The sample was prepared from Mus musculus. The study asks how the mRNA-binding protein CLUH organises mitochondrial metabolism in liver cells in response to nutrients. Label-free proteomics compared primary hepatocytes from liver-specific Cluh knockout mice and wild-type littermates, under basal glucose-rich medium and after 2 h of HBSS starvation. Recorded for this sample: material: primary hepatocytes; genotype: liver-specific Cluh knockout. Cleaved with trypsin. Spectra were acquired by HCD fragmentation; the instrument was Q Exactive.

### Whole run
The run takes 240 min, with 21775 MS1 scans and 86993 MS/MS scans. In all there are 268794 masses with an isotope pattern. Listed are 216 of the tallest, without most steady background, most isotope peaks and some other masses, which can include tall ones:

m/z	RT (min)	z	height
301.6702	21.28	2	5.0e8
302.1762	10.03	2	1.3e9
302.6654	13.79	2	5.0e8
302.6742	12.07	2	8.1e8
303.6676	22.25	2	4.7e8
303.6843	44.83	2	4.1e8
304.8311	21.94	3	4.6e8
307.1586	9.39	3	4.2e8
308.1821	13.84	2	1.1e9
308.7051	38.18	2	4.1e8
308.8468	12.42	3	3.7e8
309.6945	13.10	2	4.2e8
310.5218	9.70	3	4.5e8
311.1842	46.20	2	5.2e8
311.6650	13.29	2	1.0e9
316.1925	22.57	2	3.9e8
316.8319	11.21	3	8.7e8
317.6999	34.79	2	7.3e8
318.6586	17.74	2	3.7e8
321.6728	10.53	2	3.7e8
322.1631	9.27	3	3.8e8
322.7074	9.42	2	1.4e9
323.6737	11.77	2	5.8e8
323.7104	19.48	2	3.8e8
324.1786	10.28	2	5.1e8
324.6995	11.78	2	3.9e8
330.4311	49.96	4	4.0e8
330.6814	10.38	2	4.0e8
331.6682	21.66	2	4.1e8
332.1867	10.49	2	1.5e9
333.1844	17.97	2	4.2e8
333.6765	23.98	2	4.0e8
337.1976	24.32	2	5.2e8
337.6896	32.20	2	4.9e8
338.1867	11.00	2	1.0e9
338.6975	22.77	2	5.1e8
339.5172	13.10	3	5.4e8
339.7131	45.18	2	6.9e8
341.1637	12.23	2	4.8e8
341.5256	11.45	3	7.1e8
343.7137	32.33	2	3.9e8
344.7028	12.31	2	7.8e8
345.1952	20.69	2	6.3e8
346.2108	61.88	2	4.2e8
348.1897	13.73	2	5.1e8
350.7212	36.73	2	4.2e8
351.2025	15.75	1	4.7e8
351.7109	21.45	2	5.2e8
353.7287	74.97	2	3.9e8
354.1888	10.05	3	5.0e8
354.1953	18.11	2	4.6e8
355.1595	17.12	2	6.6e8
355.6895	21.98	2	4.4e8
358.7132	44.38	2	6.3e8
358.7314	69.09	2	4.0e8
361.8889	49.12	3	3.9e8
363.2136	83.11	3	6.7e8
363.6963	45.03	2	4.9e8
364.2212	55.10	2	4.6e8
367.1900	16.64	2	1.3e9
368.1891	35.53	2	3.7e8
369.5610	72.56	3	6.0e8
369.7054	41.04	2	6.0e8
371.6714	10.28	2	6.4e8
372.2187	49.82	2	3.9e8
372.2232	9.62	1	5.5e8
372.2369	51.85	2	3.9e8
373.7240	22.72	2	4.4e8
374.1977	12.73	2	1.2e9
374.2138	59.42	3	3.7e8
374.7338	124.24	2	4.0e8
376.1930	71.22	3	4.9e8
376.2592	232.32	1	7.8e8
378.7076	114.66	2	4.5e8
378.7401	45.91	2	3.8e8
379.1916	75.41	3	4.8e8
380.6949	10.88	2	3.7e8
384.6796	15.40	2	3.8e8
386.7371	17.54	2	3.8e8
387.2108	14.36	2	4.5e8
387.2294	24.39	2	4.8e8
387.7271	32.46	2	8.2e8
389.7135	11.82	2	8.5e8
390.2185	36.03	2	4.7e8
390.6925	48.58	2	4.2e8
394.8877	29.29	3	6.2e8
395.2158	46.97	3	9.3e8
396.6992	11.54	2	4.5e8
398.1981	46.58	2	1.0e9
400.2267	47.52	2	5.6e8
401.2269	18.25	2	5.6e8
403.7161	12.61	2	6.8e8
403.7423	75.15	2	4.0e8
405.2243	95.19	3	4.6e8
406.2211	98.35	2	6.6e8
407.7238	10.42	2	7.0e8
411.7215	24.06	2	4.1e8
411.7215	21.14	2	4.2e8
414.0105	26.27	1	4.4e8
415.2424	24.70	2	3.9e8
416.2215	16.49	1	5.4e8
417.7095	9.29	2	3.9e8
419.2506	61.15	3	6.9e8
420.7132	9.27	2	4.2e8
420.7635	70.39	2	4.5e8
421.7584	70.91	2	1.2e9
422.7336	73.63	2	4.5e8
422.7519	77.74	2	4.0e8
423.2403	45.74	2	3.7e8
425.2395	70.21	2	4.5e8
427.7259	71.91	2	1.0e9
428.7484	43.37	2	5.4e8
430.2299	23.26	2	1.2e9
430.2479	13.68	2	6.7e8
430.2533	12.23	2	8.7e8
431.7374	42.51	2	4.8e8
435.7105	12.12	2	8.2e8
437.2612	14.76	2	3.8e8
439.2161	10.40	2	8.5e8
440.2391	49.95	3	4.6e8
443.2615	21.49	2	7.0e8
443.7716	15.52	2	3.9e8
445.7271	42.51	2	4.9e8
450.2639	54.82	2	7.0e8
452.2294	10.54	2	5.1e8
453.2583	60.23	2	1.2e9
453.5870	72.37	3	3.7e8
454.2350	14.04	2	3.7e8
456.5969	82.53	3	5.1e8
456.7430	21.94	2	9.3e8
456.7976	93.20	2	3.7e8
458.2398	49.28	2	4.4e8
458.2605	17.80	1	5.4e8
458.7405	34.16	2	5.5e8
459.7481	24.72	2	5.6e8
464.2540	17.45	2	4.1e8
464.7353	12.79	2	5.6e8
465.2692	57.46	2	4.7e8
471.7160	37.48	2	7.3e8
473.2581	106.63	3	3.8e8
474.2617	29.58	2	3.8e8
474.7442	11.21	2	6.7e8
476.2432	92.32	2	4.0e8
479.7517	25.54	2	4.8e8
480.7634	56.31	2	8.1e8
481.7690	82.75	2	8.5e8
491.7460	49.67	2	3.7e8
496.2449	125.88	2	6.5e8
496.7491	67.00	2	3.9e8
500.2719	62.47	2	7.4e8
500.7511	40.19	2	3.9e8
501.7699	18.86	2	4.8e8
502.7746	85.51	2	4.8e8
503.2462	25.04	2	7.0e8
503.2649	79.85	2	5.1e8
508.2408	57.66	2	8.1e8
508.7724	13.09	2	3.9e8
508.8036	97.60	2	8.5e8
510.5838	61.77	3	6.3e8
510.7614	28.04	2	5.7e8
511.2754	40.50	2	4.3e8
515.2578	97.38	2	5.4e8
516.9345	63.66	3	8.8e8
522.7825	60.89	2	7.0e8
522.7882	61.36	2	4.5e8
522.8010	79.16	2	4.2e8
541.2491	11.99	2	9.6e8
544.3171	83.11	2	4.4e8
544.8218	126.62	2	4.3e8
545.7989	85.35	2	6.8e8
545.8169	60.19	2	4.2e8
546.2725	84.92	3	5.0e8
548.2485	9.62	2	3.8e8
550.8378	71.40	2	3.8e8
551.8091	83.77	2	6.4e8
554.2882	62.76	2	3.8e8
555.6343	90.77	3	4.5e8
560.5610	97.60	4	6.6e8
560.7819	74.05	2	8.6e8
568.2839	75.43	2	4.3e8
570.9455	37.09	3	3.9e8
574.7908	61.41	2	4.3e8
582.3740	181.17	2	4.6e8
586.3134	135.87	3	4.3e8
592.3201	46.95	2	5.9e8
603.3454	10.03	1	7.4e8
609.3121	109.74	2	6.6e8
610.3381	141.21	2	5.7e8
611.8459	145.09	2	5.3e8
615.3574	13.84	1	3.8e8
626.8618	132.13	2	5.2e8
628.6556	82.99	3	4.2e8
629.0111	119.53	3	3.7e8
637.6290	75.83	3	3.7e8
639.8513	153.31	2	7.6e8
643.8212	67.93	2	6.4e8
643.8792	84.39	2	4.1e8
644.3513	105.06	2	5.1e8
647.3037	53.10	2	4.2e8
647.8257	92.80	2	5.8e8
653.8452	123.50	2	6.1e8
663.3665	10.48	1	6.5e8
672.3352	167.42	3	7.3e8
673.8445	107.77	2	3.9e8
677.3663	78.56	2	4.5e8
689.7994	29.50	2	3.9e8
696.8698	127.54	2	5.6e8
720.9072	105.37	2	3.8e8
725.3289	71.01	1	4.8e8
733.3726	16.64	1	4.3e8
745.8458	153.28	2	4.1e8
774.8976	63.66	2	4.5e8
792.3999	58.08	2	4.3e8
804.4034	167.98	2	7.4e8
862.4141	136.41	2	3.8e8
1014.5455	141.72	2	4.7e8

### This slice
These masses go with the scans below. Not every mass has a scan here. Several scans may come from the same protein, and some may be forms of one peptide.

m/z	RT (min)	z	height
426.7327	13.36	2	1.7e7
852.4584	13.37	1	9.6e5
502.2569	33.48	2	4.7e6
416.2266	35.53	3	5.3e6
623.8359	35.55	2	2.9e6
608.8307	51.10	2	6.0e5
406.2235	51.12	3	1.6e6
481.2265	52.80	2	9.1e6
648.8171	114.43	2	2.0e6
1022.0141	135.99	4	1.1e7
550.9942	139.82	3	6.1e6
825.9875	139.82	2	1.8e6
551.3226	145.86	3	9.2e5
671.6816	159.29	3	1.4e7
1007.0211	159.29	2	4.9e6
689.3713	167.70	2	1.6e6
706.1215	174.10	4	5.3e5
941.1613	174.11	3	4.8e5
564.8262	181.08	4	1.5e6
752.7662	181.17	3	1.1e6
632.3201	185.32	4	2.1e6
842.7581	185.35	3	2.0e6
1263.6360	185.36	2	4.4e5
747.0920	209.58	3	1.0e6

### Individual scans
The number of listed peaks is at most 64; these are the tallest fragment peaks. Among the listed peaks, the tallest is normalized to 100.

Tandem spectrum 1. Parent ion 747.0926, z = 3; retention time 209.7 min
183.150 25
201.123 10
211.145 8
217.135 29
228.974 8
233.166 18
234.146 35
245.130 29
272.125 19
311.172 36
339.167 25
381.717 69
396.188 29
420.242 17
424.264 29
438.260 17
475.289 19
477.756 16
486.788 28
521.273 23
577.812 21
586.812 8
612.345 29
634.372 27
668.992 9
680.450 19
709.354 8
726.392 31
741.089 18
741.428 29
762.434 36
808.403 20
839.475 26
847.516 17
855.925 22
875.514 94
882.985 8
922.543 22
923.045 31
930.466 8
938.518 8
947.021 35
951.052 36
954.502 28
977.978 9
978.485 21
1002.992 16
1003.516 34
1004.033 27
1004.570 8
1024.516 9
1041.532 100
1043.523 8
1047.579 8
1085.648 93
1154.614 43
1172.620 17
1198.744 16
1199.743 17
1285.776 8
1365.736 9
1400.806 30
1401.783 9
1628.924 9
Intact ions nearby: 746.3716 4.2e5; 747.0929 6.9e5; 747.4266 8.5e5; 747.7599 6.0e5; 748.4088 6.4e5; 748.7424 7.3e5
Likeliest peptide: [-17.0265]-QGGLGPIRIPLLSDLNHQISK
How sure: 0.99
Peak labels:
ion	m/z
internal PI-CO	183.150
internal LS	201.123
internal PI	211.145
y2	234.146
a4	311.172
b4	339.167
b8++	381.717
b5	396.188
y7++	420.242
internal GPIR	424.264
b9++	438.260
y4	475.289
y8++	477.756
b10++	486.788
y9++	521.273
y10++	577.812
y5	612.345
y6	726.392
p-H2O+++	741.089
p-H2O+++ isotope	741.428
b8	762.434
y7	839.475
a9	847.516
b9	875.514
b17++	882.985
y16++	922.543
y16++ isotope	923.045
b18-NH3++	938.518
b18++	947.021
y17++	951.052
y8	954.502
y9-NH3	1024.516
y9	1041.532
b11	1085.648
y10	1154.614
b12	1198.744
b12 isotope	1199.743
b13	1285.776
b14	1400.806

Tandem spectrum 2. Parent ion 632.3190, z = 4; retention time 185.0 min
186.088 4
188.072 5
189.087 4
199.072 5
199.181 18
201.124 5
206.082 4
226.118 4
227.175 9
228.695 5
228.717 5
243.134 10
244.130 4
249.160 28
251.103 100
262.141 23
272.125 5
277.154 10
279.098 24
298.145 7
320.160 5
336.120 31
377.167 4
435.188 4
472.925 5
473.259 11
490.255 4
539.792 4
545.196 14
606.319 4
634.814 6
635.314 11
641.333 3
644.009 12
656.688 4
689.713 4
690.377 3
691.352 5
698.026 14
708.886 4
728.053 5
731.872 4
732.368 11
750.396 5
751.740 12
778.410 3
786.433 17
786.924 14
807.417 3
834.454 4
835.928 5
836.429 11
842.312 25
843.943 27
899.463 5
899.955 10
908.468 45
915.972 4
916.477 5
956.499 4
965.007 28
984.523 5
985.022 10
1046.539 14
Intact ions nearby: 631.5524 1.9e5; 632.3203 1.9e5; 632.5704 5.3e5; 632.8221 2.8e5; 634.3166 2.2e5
Likeliest peptide: DYGVYLEDSGHTLRGLFIIDDK
How sure: 0.99
Peak labels:
ion	m/z
y3++	189.087
internal II-CO	199.181
internal II	227.175
internal LE	243.134
y2-H2O	244.130
internal YL-CO	249.160
a2	251.103
y2	262.141
internal YL	277.154
b2	279.098
internal YGV	320.160
b3	336.120
y3	377.167
b4	435.188
y4	490.255
y18+++	698.026
y14++	786.433
y15++	843.943
y16-H2O++	899.463
y16-NH3++	899.955
y16++	908.468
y17-NH3++	956.499
y17++	965.007
y18++	1046.539

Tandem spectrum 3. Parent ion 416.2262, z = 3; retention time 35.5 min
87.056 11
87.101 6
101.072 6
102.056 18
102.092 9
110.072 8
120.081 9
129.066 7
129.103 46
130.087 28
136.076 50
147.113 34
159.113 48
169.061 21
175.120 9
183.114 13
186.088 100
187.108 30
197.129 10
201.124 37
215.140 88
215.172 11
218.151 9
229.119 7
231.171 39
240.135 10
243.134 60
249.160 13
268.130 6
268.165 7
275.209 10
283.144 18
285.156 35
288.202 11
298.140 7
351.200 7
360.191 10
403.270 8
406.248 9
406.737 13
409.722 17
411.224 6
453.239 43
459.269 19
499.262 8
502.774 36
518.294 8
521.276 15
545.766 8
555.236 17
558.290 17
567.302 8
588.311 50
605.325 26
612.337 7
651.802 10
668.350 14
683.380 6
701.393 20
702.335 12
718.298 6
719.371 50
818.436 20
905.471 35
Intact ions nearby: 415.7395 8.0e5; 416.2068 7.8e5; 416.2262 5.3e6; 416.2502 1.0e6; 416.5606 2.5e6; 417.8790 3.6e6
Likeliest peptide: LEVSVNSDQKK
How sure: 0.99
Peak labels:
ion	m/z
immonium N	87.056
immonium Q	101.072
immonium E	102.056
y1-H2O	129.103
y1-NH3	130.087
y1	147.113
a2	215.140
b2	243.134
y2	275.209
y6++	360.191
y3	403.270
y7++	409.722
b4-H2O	411.224
y8++	453.239
y9++	502.774
y4	518.294
y10-H2O++	558.290
y5	605.325
y6	719.371
y7	818.436
y8	905.471

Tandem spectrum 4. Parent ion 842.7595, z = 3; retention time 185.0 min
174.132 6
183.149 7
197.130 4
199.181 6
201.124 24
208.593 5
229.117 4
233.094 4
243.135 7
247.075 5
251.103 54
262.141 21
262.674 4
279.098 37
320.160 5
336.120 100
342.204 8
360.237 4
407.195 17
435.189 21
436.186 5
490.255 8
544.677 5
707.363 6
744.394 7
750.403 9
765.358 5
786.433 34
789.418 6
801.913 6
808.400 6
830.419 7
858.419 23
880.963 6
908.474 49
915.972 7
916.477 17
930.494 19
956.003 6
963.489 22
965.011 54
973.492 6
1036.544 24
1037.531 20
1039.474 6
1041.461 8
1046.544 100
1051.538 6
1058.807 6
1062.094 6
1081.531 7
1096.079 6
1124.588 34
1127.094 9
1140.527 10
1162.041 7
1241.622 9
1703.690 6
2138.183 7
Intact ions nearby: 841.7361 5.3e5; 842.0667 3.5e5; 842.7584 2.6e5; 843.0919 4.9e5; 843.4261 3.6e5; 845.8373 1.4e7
The same neutral mass as scan 2, in a different charge state and at about the same time. The peaks in common include that scan's b3, b4, y2, y4, y14++, y16++, y17++ and y18++.
Likeliest peptide: DYGVYLEDSGHTLRGLFIIDDK
How sure: 0.90
Peak labels:
ion	m/z
internal ID-CO	201.124
internal ID	229.117
internal LE	243.135
a2	251.103
y2	262.141
b2	279.098
internal YGV	320.160
b3	336.120
internal IID	342.204
a4	407.195
b4	435.189
y4	490.255
y6	750.403
y14++	786.433
y16++	908.474
y17-H2O++	956.003
y17++	965.011
y18-H2O++	1037.531
y18++	1046.544
y19++	1096.079
y20++	1124.588

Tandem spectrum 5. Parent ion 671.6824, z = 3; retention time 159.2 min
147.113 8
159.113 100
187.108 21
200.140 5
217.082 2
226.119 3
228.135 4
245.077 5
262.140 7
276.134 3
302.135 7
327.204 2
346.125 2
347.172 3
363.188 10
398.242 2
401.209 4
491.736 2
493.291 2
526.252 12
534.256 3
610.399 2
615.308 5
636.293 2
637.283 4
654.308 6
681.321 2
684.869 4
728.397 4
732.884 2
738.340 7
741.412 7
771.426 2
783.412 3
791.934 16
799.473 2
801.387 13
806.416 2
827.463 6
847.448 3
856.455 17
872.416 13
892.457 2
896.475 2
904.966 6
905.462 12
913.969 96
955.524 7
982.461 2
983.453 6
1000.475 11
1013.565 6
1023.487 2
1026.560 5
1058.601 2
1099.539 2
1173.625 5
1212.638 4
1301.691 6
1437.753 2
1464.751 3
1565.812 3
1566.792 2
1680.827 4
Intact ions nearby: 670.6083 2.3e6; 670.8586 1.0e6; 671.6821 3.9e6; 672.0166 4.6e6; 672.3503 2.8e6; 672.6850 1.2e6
Likeliest peptide: SVDETLRLVQAFQYTDK
How sure: 0.99
Peak labels:
ion	m/z
y1	147.113
a2	159.113
b2	187.108
internal VQ-CO	200.140
internal TD	217.082
internal VQ	228.135
internal DE	245.077
y2	262.140
internal FQ	276.134
b3	302.135
internal DET	346.125
internal QAF	347.172
y3	363.188
b7++	401.209
y8-H2O++	491.736
y4	526.252
y5-NH3	637.283
y5	654.308
y11++	684.869
y12++	741.412
y13++	791.934
y14-H2O++	847.448
y14++	856.455
y7	872.416
y15-H2O++	904.966
y15-NH3++	905.462
y15++	913.969
y8-H2O	982.461
y8-NH3	983.453
y8	1000.475
b9	1013.565
y9	1099.539

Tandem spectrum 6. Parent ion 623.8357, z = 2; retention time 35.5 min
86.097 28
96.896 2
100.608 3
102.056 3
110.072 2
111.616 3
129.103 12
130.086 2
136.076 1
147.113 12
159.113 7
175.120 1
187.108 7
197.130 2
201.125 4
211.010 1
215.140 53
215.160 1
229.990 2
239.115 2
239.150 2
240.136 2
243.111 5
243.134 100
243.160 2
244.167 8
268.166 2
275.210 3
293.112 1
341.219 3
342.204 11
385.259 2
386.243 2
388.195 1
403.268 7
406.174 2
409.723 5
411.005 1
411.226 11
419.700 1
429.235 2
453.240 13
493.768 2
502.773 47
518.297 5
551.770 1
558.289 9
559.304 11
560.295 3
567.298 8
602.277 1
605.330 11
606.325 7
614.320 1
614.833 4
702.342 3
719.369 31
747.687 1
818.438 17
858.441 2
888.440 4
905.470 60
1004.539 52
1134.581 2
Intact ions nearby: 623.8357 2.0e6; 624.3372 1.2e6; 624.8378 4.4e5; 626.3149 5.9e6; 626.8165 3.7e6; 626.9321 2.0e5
Same neutral mass as scan 3, at another charge and at about the same time. Shared peaks include that scan's y4, y5, y6, y7, y7++, y8, y8++ and y9++.
Likeliest peptide: LEVSVNSDQKK
How sure: 0.99
Peak labels:
ion	m/z
immonium L/I	86.097
immonium E	102.056
y1-H2O	129.103
y1-NH3	130.086
y1	147.113
internal VS-CO	159.113
internal VS	187.108
a2	215.140
b2	243.134
y2	275.210
b3	342.204
y3-H2O	385.259
y3-NH3	386.243
y3	403.268
y7++	409.723
b4-H2O	411.226
b4	429.235
y8++	453.240
y9-H2O++	493.768
y9++	502.773
y4	518.297
y10-H2O++	558.289
y10++	567.298
y5	605.330
p-H2O++	614.833
y6-NH3	702.342
y6	719.369
y7	818.438
y8-NH3	888.440
y8	905.470
y9	1004.539

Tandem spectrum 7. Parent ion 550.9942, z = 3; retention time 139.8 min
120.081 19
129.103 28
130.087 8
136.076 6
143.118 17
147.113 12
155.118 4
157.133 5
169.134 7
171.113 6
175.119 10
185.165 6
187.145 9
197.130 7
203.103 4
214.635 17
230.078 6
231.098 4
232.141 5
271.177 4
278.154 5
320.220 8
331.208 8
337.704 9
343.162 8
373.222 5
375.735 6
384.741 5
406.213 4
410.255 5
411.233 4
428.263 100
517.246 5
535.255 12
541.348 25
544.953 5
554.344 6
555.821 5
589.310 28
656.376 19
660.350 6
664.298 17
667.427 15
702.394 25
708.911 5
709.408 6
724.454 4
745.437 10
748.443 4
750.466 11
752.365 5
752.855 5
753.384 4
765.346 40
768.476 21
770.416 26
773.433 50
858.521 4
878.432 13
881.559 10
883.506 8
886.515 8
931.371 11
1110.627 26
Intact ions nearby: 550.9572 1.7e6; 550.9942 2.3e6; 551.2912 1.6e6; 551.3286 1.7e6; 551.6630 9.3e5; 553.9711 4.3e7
Likeliest peptide: GVLRQITLNDLPVGR
How sure: 0.99
Peak labels:
ion	m/z
a2	129.103
internal PV-CO	169.134
y1	175.119
internal PV	197.130
y4++	214.635
internal ND	230.078
y2	232.141
y5++	271.177
y3	331.208
internal LND	343.162
b7-H2O++	375.735
b7++	384.741
y4-H2O	410.255
y4-NH3	411.233
y4	428.263
y5	541.348
b5	554.344
b10++	555.821
y6	656.376
b6	667.427
b7-H2O	750.466
y7-NH3	753.384
b7	768.476
y7	770.416
b8	881.559
y8	883.506
b10	1110.627
Further peaks fit a co-eluting peptide: GIRFDLALTEEQMK [z=3] - y1 147.113, b2 171.113, y2 278.154, y3 406.213, y4 535.255, b5 589.310, y5 664.298, b6 702.394, y6 765.346, b7 773.433, y7 878.432, b8 886.515

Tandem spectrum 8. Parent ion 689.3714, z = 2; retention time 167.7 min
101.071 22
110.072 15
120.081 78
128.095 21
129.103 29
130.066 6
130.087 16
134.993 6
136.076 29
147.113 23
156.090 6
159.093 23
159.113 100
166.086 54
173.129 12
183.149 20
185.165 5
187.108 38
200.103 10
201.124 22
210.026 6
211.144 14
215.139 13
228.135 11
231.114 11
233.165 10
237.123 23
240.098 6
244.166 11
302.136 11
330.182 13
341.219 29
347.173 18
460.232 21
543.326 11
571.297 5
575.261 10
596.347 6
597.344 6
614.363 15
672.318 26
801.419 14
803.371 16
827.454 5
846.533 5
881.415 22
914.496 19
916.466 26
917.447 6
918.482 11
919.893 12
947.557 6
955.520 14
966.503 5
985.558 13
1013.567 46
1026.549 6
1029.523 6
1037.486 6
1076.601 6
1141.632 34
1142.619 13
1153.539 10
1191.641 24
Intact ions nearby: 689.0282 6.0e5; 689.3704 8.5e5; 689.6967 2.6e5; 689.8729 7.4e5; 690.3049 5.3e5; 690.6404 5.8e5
Against scan 5, the neutral mass is about 635.30 Da lighter. Shared peaks include that scan's b2, b3 and b9. Moved by the same mass: scan 5's y7 to 237.123 (y2 here).
Likeliest peptide: SVDETLRLVQAF
How sure: 0.99
Peak labels:
ion	m/z
immonium Q	101.071
immonium F	120.081
a2	159.113
y1	166.086
b2	187.108
internal QA	200.103
internal TL	215.139
internal VQ	228.135
y2	237.123
b3	302.136
internal LVQ	341.219
y3-H2O	347.173
b7	801.419
y7	846.533
b8	914.496
y8	947.557
b9	1013.567
y9	1076.601
b10	1141.632
y10	1191.641

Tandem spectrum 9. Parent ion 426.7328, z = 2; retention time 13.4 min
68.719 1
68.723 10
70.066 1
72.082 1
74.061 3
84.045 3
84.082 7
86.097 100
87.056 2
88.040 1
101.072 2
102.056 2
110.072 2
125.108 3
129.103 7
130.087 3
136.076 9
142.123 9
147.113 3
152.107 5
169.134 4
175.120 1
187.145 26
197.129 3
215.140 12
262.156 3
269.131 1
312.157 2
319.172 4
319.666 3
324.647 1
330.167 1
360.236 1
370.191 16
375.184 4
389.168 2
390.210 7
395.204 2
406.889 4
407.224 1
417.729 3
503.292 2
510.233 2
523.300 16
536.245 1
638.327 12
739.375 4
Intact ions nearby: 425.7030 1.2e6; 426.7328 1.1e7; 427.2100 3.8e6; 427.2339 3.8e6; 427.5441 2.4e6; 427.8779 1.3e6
Likeliest peptide: LTDYRGK
How sure: 0.99
Peak labels:
ion	m/z
immonium T	74.061
immonium K-NH3	84.082
immonium L/I	86.097
immonium D	88.040
y1-H2O	129.103
y1-NH3	130.087
immonium Y	136.076
y1	147.113
a2	187.145
b2-H2O	197.129
b2	215.140
y4++	262.156
b3-H2O	312.157
y5++	319.666
b3	330.167
y3	360.236
y6++	370.191
p-H2O++	417.729
y4	523.300
internal TDYR	536.245
y5	638.327
y6	739.375

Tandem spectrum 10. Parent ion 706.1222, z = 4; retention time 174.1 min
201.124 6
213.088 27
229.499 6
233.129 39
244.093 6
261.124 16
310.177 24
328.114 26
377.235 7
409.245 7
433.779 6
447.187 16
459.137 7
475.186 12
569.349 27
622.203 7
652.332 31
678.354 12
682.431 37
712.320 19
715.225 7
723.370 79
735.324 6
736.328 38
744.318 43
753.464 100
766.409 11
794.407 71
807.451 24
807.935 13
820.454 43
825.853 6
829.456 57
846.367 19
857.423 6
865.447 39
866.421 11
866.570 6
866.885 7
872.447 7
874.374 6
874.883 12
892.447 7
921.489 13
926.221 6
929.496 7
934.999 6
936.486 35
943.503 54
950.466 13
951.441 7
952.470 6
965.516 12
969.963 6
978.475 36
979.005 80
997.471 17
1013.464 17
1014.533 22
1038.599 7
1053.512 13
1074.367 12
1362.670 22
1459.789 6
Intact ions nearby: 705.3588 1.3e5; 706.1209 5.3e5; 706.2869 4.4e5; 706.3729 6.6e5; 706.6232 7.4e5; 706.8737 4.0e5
Likeliest peptide: DLRLAIALGDAVNHPTPMAAAANEVYK
How sure: 0.99
Peak labels:
ion	m/z
a2	201.124
internal NE	244.093
y2	310.177
b7++	377.235
y3	409.245
b8++	433.779
b5	569.349
y5	652.332
b6	682.431
y6	723.370
b7	753.464
y7	794.407
b16-H2O++	820.454
b16++	829.456
y8	865.447
y17++	892.447
b18-NH3++	934.999
y9	936.486
b18++	943.503
y19-NH3++	969.963
y19++	978.475
b20++	1014.533
b10	1038.599
y13	1362.670

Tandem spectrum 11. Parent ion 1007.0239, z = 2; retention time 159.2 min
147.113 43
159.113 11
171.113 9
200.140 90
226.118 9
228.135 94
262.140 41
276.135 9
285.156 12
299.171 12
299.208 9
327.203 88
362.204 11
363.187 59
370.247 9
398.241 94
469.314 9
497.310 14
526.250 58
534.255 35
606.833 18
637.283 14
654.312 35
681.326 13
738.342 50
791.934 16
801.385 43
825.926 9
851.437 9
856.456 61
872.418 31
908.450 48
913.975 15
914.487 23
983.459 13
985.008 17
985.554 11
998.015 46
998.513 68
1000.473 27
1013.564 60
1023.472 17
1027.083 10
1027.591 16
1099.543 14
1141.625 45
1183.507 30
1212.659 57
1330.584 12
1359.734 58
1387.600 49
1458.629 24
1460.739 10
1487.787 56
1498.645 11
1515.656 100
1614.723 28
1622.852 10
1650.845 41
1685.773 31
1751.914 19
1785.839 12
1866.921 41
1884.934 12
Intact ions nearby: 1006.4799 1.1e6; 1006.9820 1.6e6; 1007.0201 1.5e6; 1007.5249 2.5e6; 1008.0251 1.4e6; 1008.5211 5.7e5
Same neutral mass as scan 5, at another charge and at about the same time. Shared peaks include that scan's y4, y5, y7, y8, y9, y13++, y14++ and y15++.
Likeliest peptide: SVDETLRLVQAFQYTDK
How sure: 0.99
Peak labels:
ion	m/z
y1	147.113
a2	159.113
internal VQ-CO	200.140
internal VQ	228.135
y2	262.140
internal FQ	276.135
internal VQA	299.171
y3	363.187
y4	526.250
b11++	606.833
y5-NH3	637.283
y5	654.312
y13++	791.934
y6	801.385
b14++	825.926
y14++	856.456
y7	872.418
y15++	913.975
b8	914.487
y8-NH3	983.459
p-H2O++	998.015
p-NH3++	998.513
y8	1000.473
b9	1013.564
y9	1099.543
b10	1141.625
b11	1212.659
b12	1359.734
b13	1487.787
a14	1622.852
b14	1650.845
b15	1751.914
b16	1866.921

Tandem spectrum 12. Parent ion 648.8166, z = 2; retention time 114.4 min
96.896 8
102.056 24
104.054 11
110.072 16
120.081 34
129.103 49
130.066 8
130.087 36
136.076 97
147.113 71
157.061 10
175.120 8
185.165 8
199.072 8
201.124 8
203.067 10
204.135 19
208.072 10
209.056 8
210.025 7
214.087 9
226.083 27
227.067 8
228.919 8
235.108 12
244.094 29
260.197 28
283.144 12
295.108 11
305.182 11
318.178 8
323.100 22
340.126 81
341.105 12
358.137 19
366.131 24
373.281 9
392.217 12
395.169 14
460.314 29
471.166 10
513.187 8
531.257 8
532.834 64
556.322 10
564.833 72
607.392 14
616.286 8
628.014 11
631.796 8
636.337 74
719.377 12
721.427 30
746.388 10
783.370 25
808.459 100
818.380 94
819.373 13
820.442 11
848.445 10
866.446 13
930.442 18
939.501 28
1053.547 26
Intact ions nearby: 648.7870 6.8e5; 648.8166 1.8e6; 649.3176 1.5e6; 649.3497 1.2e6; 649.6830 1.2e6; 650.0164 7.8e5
Likeliest peptide: ENNMSNFSLIK
How sure: 0.99
Peak labels:
ion	m/z
a1	102.056
immonium M	104.054
immonium F	120.081
y1-H2O	129.103
y1-NH3	130.087
y1	147.113
internal SL	201.124
b2-H2O	226.083
b2-NH3	227.067
internal FS	235.108
b2	244.094
y2	260.197
b3-H2O	340.126
b3	358.137
y3	373.281
y4	460.314
b4-H2O	471.166
y6	721.427
y7	808.459
y8	939.501
y9	1053.547
Further peaks fit a co-eluting peptide: SDYFM[+15.9949]PFSTGK [z=2] - b2 203.067, y2 204.135, y3 305.182, b3 366.131, y4 392.217, y6 636.337, y7 783.370, y8 930.442

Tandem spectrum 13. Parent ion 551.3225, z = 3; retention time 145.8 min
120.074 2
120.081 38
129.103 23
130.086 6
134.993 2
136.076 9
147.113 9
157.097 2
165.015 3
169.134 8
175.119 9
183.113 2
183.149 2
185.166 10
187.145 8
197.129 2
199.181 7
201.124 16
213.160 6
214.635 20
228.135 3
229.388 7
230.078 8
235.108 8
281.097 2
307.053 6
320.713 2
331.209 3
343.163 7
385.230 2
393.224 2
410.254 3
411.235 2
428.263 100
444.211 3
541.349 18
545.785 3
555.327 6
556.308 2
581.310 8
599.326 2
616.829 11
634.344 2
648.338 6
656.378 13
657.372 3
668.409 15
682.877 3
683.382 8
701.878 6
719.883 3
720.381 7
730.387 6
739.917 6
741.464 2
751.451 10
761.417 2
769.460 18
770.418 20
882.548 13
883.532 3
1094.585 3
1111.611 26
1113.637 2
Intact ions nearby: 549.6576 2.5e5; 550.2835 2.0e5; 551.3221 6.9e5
Against scan 7, this peptide measures about 0.98 Da heavier. Recurring here: scan 7's y1, y3, y4, y4++, y5, y6 and y7. Shifted by that mass, divided by the ion's charge: that scan's b5 to 555.327, b6 to 668.409, b7 to 769.460, b7++ to 385.230, b8 to 882.548.
Likeliest peptide: GVLRQ[+0.9840]ITLNDLPVGR
How sure: 0.98
Peak labels:
ion	m/z
a2	129.103
b2	157.097
internal PV-CO	169.134
y1	175.119
internal VL-CO	185.166
internal PV	197.129
internal VL	213.160
y4++	214.635
internal LN	228.135
internal ND	230.078
y3	331.209
internal LND	343.163
b7++	385.230
y4-H2O	410.254
y4-NH3	411.235
y4	428.263
internal TLND	444.211
y5	541.349
b5	555.327
b10++	556.308
y6	656.378
b6	668.409
y12-H2O++	682.877
y12-NH3++	683.382
y13-NH3++	739.917
a7	741.464
b7-H2O	751.451
b7	769.460
y7	770.418
b8	882.548
b10-NH3	1094.585
b10	1111.611

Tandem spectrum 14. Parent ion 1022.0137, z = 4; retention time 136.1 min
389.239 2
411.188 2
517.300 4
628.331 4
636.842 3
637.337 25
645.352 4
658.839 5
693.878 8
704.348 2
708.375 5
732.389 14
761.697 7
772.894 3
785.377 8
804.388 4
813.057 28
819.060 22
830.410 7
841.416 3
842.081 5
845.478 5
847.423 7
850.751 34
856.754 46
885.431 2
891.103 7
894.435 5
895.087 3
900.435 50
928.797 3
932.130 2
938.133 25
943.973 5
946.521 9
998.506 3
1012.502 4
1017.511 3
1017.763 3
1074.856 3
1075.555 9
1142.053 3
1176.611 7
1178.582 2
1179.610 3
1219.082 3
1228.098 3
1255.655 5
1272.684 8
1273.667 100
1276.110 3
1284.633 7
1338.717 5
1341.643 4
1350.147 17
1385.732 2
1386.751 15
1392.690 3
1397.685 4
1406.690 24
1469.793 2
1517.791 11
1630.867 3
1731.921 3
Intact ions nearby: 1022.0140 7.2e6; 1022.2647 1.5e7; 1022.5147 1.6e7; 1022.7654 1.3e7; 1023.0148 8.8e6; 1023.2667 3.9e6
Likeliest peptide: unassigned
Part of the spectrum fits: EGRVISHAISEHVEDAGVHSGDATLMLPTQTISQGAIEK [z=4] - y3 389.239, y5 517.300, y7 732.389, y8 845.478, y9 946.521, b11 1179.610, y12 1272.684

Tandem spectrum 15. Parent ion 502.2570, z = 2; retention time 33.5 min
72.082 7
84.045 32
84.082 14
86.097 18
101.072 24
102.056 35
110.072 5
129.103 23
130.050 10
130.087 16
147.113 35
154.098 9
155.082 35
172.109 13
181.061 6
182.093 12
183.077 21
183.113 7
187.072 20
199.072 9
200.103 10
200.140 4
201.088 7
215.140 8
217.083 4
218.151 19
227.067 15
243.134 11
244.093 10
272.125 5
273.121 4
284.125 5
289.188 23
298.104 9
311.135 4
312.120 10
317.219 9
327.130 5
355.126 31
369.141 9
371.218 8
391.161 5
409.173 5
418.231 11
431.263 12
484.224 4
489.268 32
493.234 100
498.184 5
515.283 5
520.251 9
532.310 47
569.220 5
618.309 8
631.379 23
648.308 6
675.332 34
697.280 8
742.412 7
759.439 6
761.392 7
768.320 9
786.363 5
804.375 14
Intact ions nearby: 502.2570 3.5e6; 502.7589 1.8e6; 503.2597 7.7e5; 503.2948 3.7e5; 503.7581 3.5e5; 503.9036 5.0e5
Likeliest peptide: EDQVTNGLK
How sure: 0.99
Peak labels:
ion	m/z
immonium V	72.082
immonium E-H2O	84.045
immonium K-NH3	84.082
immonium L/I	86.097
immonium Q	101.072
a1	102.056
y1-H2O	129.103
y1-NH3	130.087
y1	147.113
a2	217.083
b2-H2O	227.067
internal TNG	273.121
y3	317.219
b3-H2O	355.126
y7-H2O++	371.218
y4	431.263
y5-NH3	515.283
y5	532.310
y6	631.379
y7-NH3	742.412
y7	759.439

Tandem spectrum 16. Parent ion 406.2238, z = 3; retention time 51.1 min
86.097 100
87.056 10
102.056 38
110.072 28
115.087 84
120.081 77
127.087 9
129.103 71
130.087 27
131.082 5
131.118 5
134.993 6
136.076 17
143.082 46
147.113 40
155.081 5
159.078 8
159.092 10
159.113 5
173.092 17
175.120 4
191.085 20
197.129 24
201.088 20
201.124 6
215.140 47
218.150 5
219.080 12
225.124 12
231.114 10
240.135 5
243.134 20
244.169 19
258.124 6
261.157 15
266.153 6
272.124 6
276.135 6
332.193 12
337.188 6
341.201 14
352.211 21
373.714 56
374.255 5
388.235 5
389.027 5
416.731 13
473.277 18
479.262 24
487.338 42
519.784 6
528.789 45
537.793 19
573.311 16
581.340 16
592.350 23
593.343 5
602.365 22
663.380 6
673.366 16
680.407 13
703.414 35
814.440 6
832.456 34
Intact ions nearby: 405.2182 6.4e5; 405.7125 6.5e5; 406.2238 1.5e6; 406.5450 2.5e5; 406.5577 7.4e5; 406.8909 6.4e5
Likeliest peptide: AAELETDIRAK
How sure: 0.99
Peak labels:
ion	m/z
immonium L/I	86.097
immonium E	102.056
a2	115.087
y1-H2O	129.103
y1-NH3	130.087
b2	143.082
y1	147.113
internal AE-CO	173.092
internal AE	201.088
y2-NH3	201.124
internal EL-CO	215.140
y2	218.150
internal EL-H2O	225.124
internal EL	243.134
y4++	244.169
b3	272.124
y6++	352.211
y3	374.255
y7++	416.731
y8++	473.277
y4	487.338
y9-H2O++	528.789
y9++	537.793
y10++	573.311
y5	602.365
y6	703.414
y7-H2O	814.440
y7	832.456
Further peaks fit a co-eluting peptide: M[+15.9949]ALFAGGK [z=2] - b2 219.080, y3 261.157, y4 332.193, y5 479.262, y6 592.350, y7 663.380

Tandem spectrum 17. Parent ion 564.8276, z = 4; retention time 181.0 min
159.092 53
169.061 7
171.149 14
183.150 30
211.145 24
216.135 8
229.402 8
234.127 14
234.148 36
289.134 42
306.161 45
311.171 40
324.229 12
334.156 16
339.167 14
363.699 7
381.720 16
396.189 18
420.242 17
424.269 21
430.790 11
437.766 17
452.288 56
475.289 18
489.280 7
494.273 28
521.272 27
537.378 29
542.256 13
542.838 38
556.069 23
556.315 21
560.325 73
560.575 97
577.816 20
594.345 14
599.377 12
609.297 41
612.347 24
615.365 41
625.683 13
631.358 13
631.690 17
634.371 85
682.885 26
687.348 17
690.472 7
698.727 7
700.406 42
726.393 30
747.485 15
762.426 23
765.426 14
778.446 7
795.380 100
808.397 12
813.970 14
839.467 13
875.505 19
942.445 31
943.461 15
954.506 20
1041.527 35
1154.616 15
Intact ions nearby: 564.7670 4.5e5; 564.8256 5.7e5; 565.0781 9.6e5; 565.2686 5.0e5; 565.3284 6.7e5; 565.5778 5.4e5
Relative to scan 1, this peptide measures about 17.03 Da heavier. Recurring here: that scan's y6, y7, y7++, y8, y9, y9++, y10 and y10++.
Likeliest peptide: QGGLGPIRIPLLSDLNHQISK
How sure: 0.99
Peak labels:
ion	m/z
b2-NH3	169.061
internal PI-CO	183.150
internal PI	211.145
y2-H2O	216.135
y2	234.148
internal IPL	324.229
b4-NH3	339.167
y6++	363.699
b8-NH3++	381.720
b5-NH3	396.189
y7++	420.242
internal GPIR	424.269
b9-H2O++	437.766
y4	475.289
y9++	521.272
b11-H2O++	542.838
p-H2O++++	560.325
p-NH3++++	560.575
y10++	577.816
y5-H2O	594.345
b12-H2O++	599.377
y5	612.347
y16+++	615.365
y17+++	634.371
y12++	682.885
internal PIRIPL	690.472
b14-H2O++	700.406
y6	726.393
b8-NH3	762.426
b16-H2O++	813.970
y7	839.467
b9-NH3	875.505
y8	954.506
y9	1041.527
y10	1154.616
Further peaks fit a co-eluting peptide: WFWDFATR [z=2] - b2 334.156, y4 494.273, y5 609.297, y6 795.380, y7 942.445

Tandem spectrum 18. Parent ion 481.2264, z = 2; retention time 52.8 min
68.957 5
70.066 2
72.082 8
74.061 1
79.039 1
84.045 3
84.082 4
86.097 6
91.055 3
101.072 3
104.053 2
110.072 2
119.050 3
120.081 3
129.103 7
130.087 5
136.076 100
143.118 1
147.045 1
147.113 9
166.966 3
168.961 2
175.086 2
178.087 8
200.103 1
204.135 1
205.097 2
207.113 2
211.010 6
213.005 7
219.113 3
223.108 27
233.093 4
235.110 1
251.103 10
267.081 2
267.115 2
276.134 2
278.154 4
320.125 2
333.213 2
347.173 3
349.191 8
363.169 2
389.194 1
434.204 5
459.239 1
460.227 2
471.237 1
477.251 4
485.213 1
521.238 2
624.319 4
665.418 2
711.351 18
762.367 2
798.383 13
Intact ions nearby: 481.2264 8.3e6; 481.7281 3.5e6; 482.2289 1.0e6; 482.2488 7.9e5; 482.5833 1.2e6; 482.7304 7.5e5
Likeliest peptide: YSSFQAMK
How sure: 0.99
Peak labels:
ion	m/z
immonium Q-NH3	84.045
immonium K-NH3	84.082
immonium Q	101.072
immonium M	104.053
immonium F	120.081
y1-H2O	129.103
y1-NH3	130.087
immonium Y	136.076
y1	147.113
internal QA	200.103
internal SF-CO	207.113
a2	223.108
b2-H2O	233.093
internal SF	235.110
b2	251.103
internal FQ	276.134
y2	278.154
b3-H2O	320.125
y6-H2O++	347.173
y3	349.191
internal SFQ	363.169
internal SFQA	434.204
y4-H2O	459.239
y4-NH3	460.227
y4	477.251
y5	624.319
y6	711.351
y7	798.383

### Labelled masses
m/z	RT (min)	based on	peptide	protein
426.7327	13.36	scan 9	LTDYRGK	Prdx4
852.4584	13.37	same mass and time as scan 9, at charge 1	LTDYRGK	Prdx4
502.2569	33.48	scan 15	EDQVTNGLK	Sult2a1
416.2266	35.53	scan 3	LEVSVNSDQKK	Itgav
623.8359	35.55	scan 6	LEVSVNSDQKK	Itgav
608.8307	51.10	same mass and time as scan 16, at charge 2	AAELETDIRAK	Prpf6
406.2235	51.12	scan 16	AAELETDIRAK	Prpf6
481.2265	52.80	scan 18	YSSFQAMK	Sult2a1 (or a close relative)
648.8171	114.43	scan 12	ENNMSNFSLIK	Sult2a1
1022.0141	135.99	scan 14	not assigned	-
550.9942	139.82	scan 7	GVLRQITLNDLPVGR	Prdx4
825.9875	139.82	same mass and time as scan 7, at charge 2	GVLRQITLNDLPVGR	Prdx4
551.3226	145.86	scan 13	GVLRQ[+0.9840]ITLNDLPVGR	Prdx4
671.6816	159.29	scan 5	SVDETLRLVQAFQYTDK	Prdx4
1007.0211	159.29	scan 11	SVDETLRLVQAFQYTDK	Prdx4
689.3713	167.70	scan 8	SVDETLRLVQAF	Prdx4
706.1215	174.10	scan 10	DLRLAIALGDAVNHPTPMAAAANEVYK	Glyr1
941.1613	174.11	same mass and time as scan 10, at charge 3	DLRLAIALGDAVNHPTPMAAAANEVYK	Glyr1
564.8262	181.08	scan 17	QGGLGPIRIPLLSDLNHQISK	Prdx4
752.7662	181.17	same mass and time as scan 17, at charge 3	QGGLGPIRIPLLSDLNHQISK	Prdx4
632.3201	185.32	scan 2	DYGVYLEDSGHTLRGLFIIDDK	Prdx4
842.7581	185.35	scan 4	DYGVYLEDSGHTLRGLFIIDDK	Prdx4
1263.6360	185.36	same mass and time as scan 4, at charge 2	DYGVYLEDSGHTLRGLFIIDDK	Prdx4
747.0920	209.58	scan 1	[-17.0265]-QGGLGPIRIPLLSDLNHQISK	Prdx4

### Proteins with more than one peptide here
- Scans 1, 2, 4, 5, 7, 8, 9, 11, 13 and 17: 6 peptides of Peroxiredoxin-4 (Prdx4, O08807). These scans cover residues 106-112 and 169-243 of its 274 residues.
- Scans 12, 15 and 18: 3 peptides of Sulfotransferase 2A1 (Sult2a1, P52843). These scans cover residues 217-244 of its 285 residues. 1 of the peptides could also come from a close relative.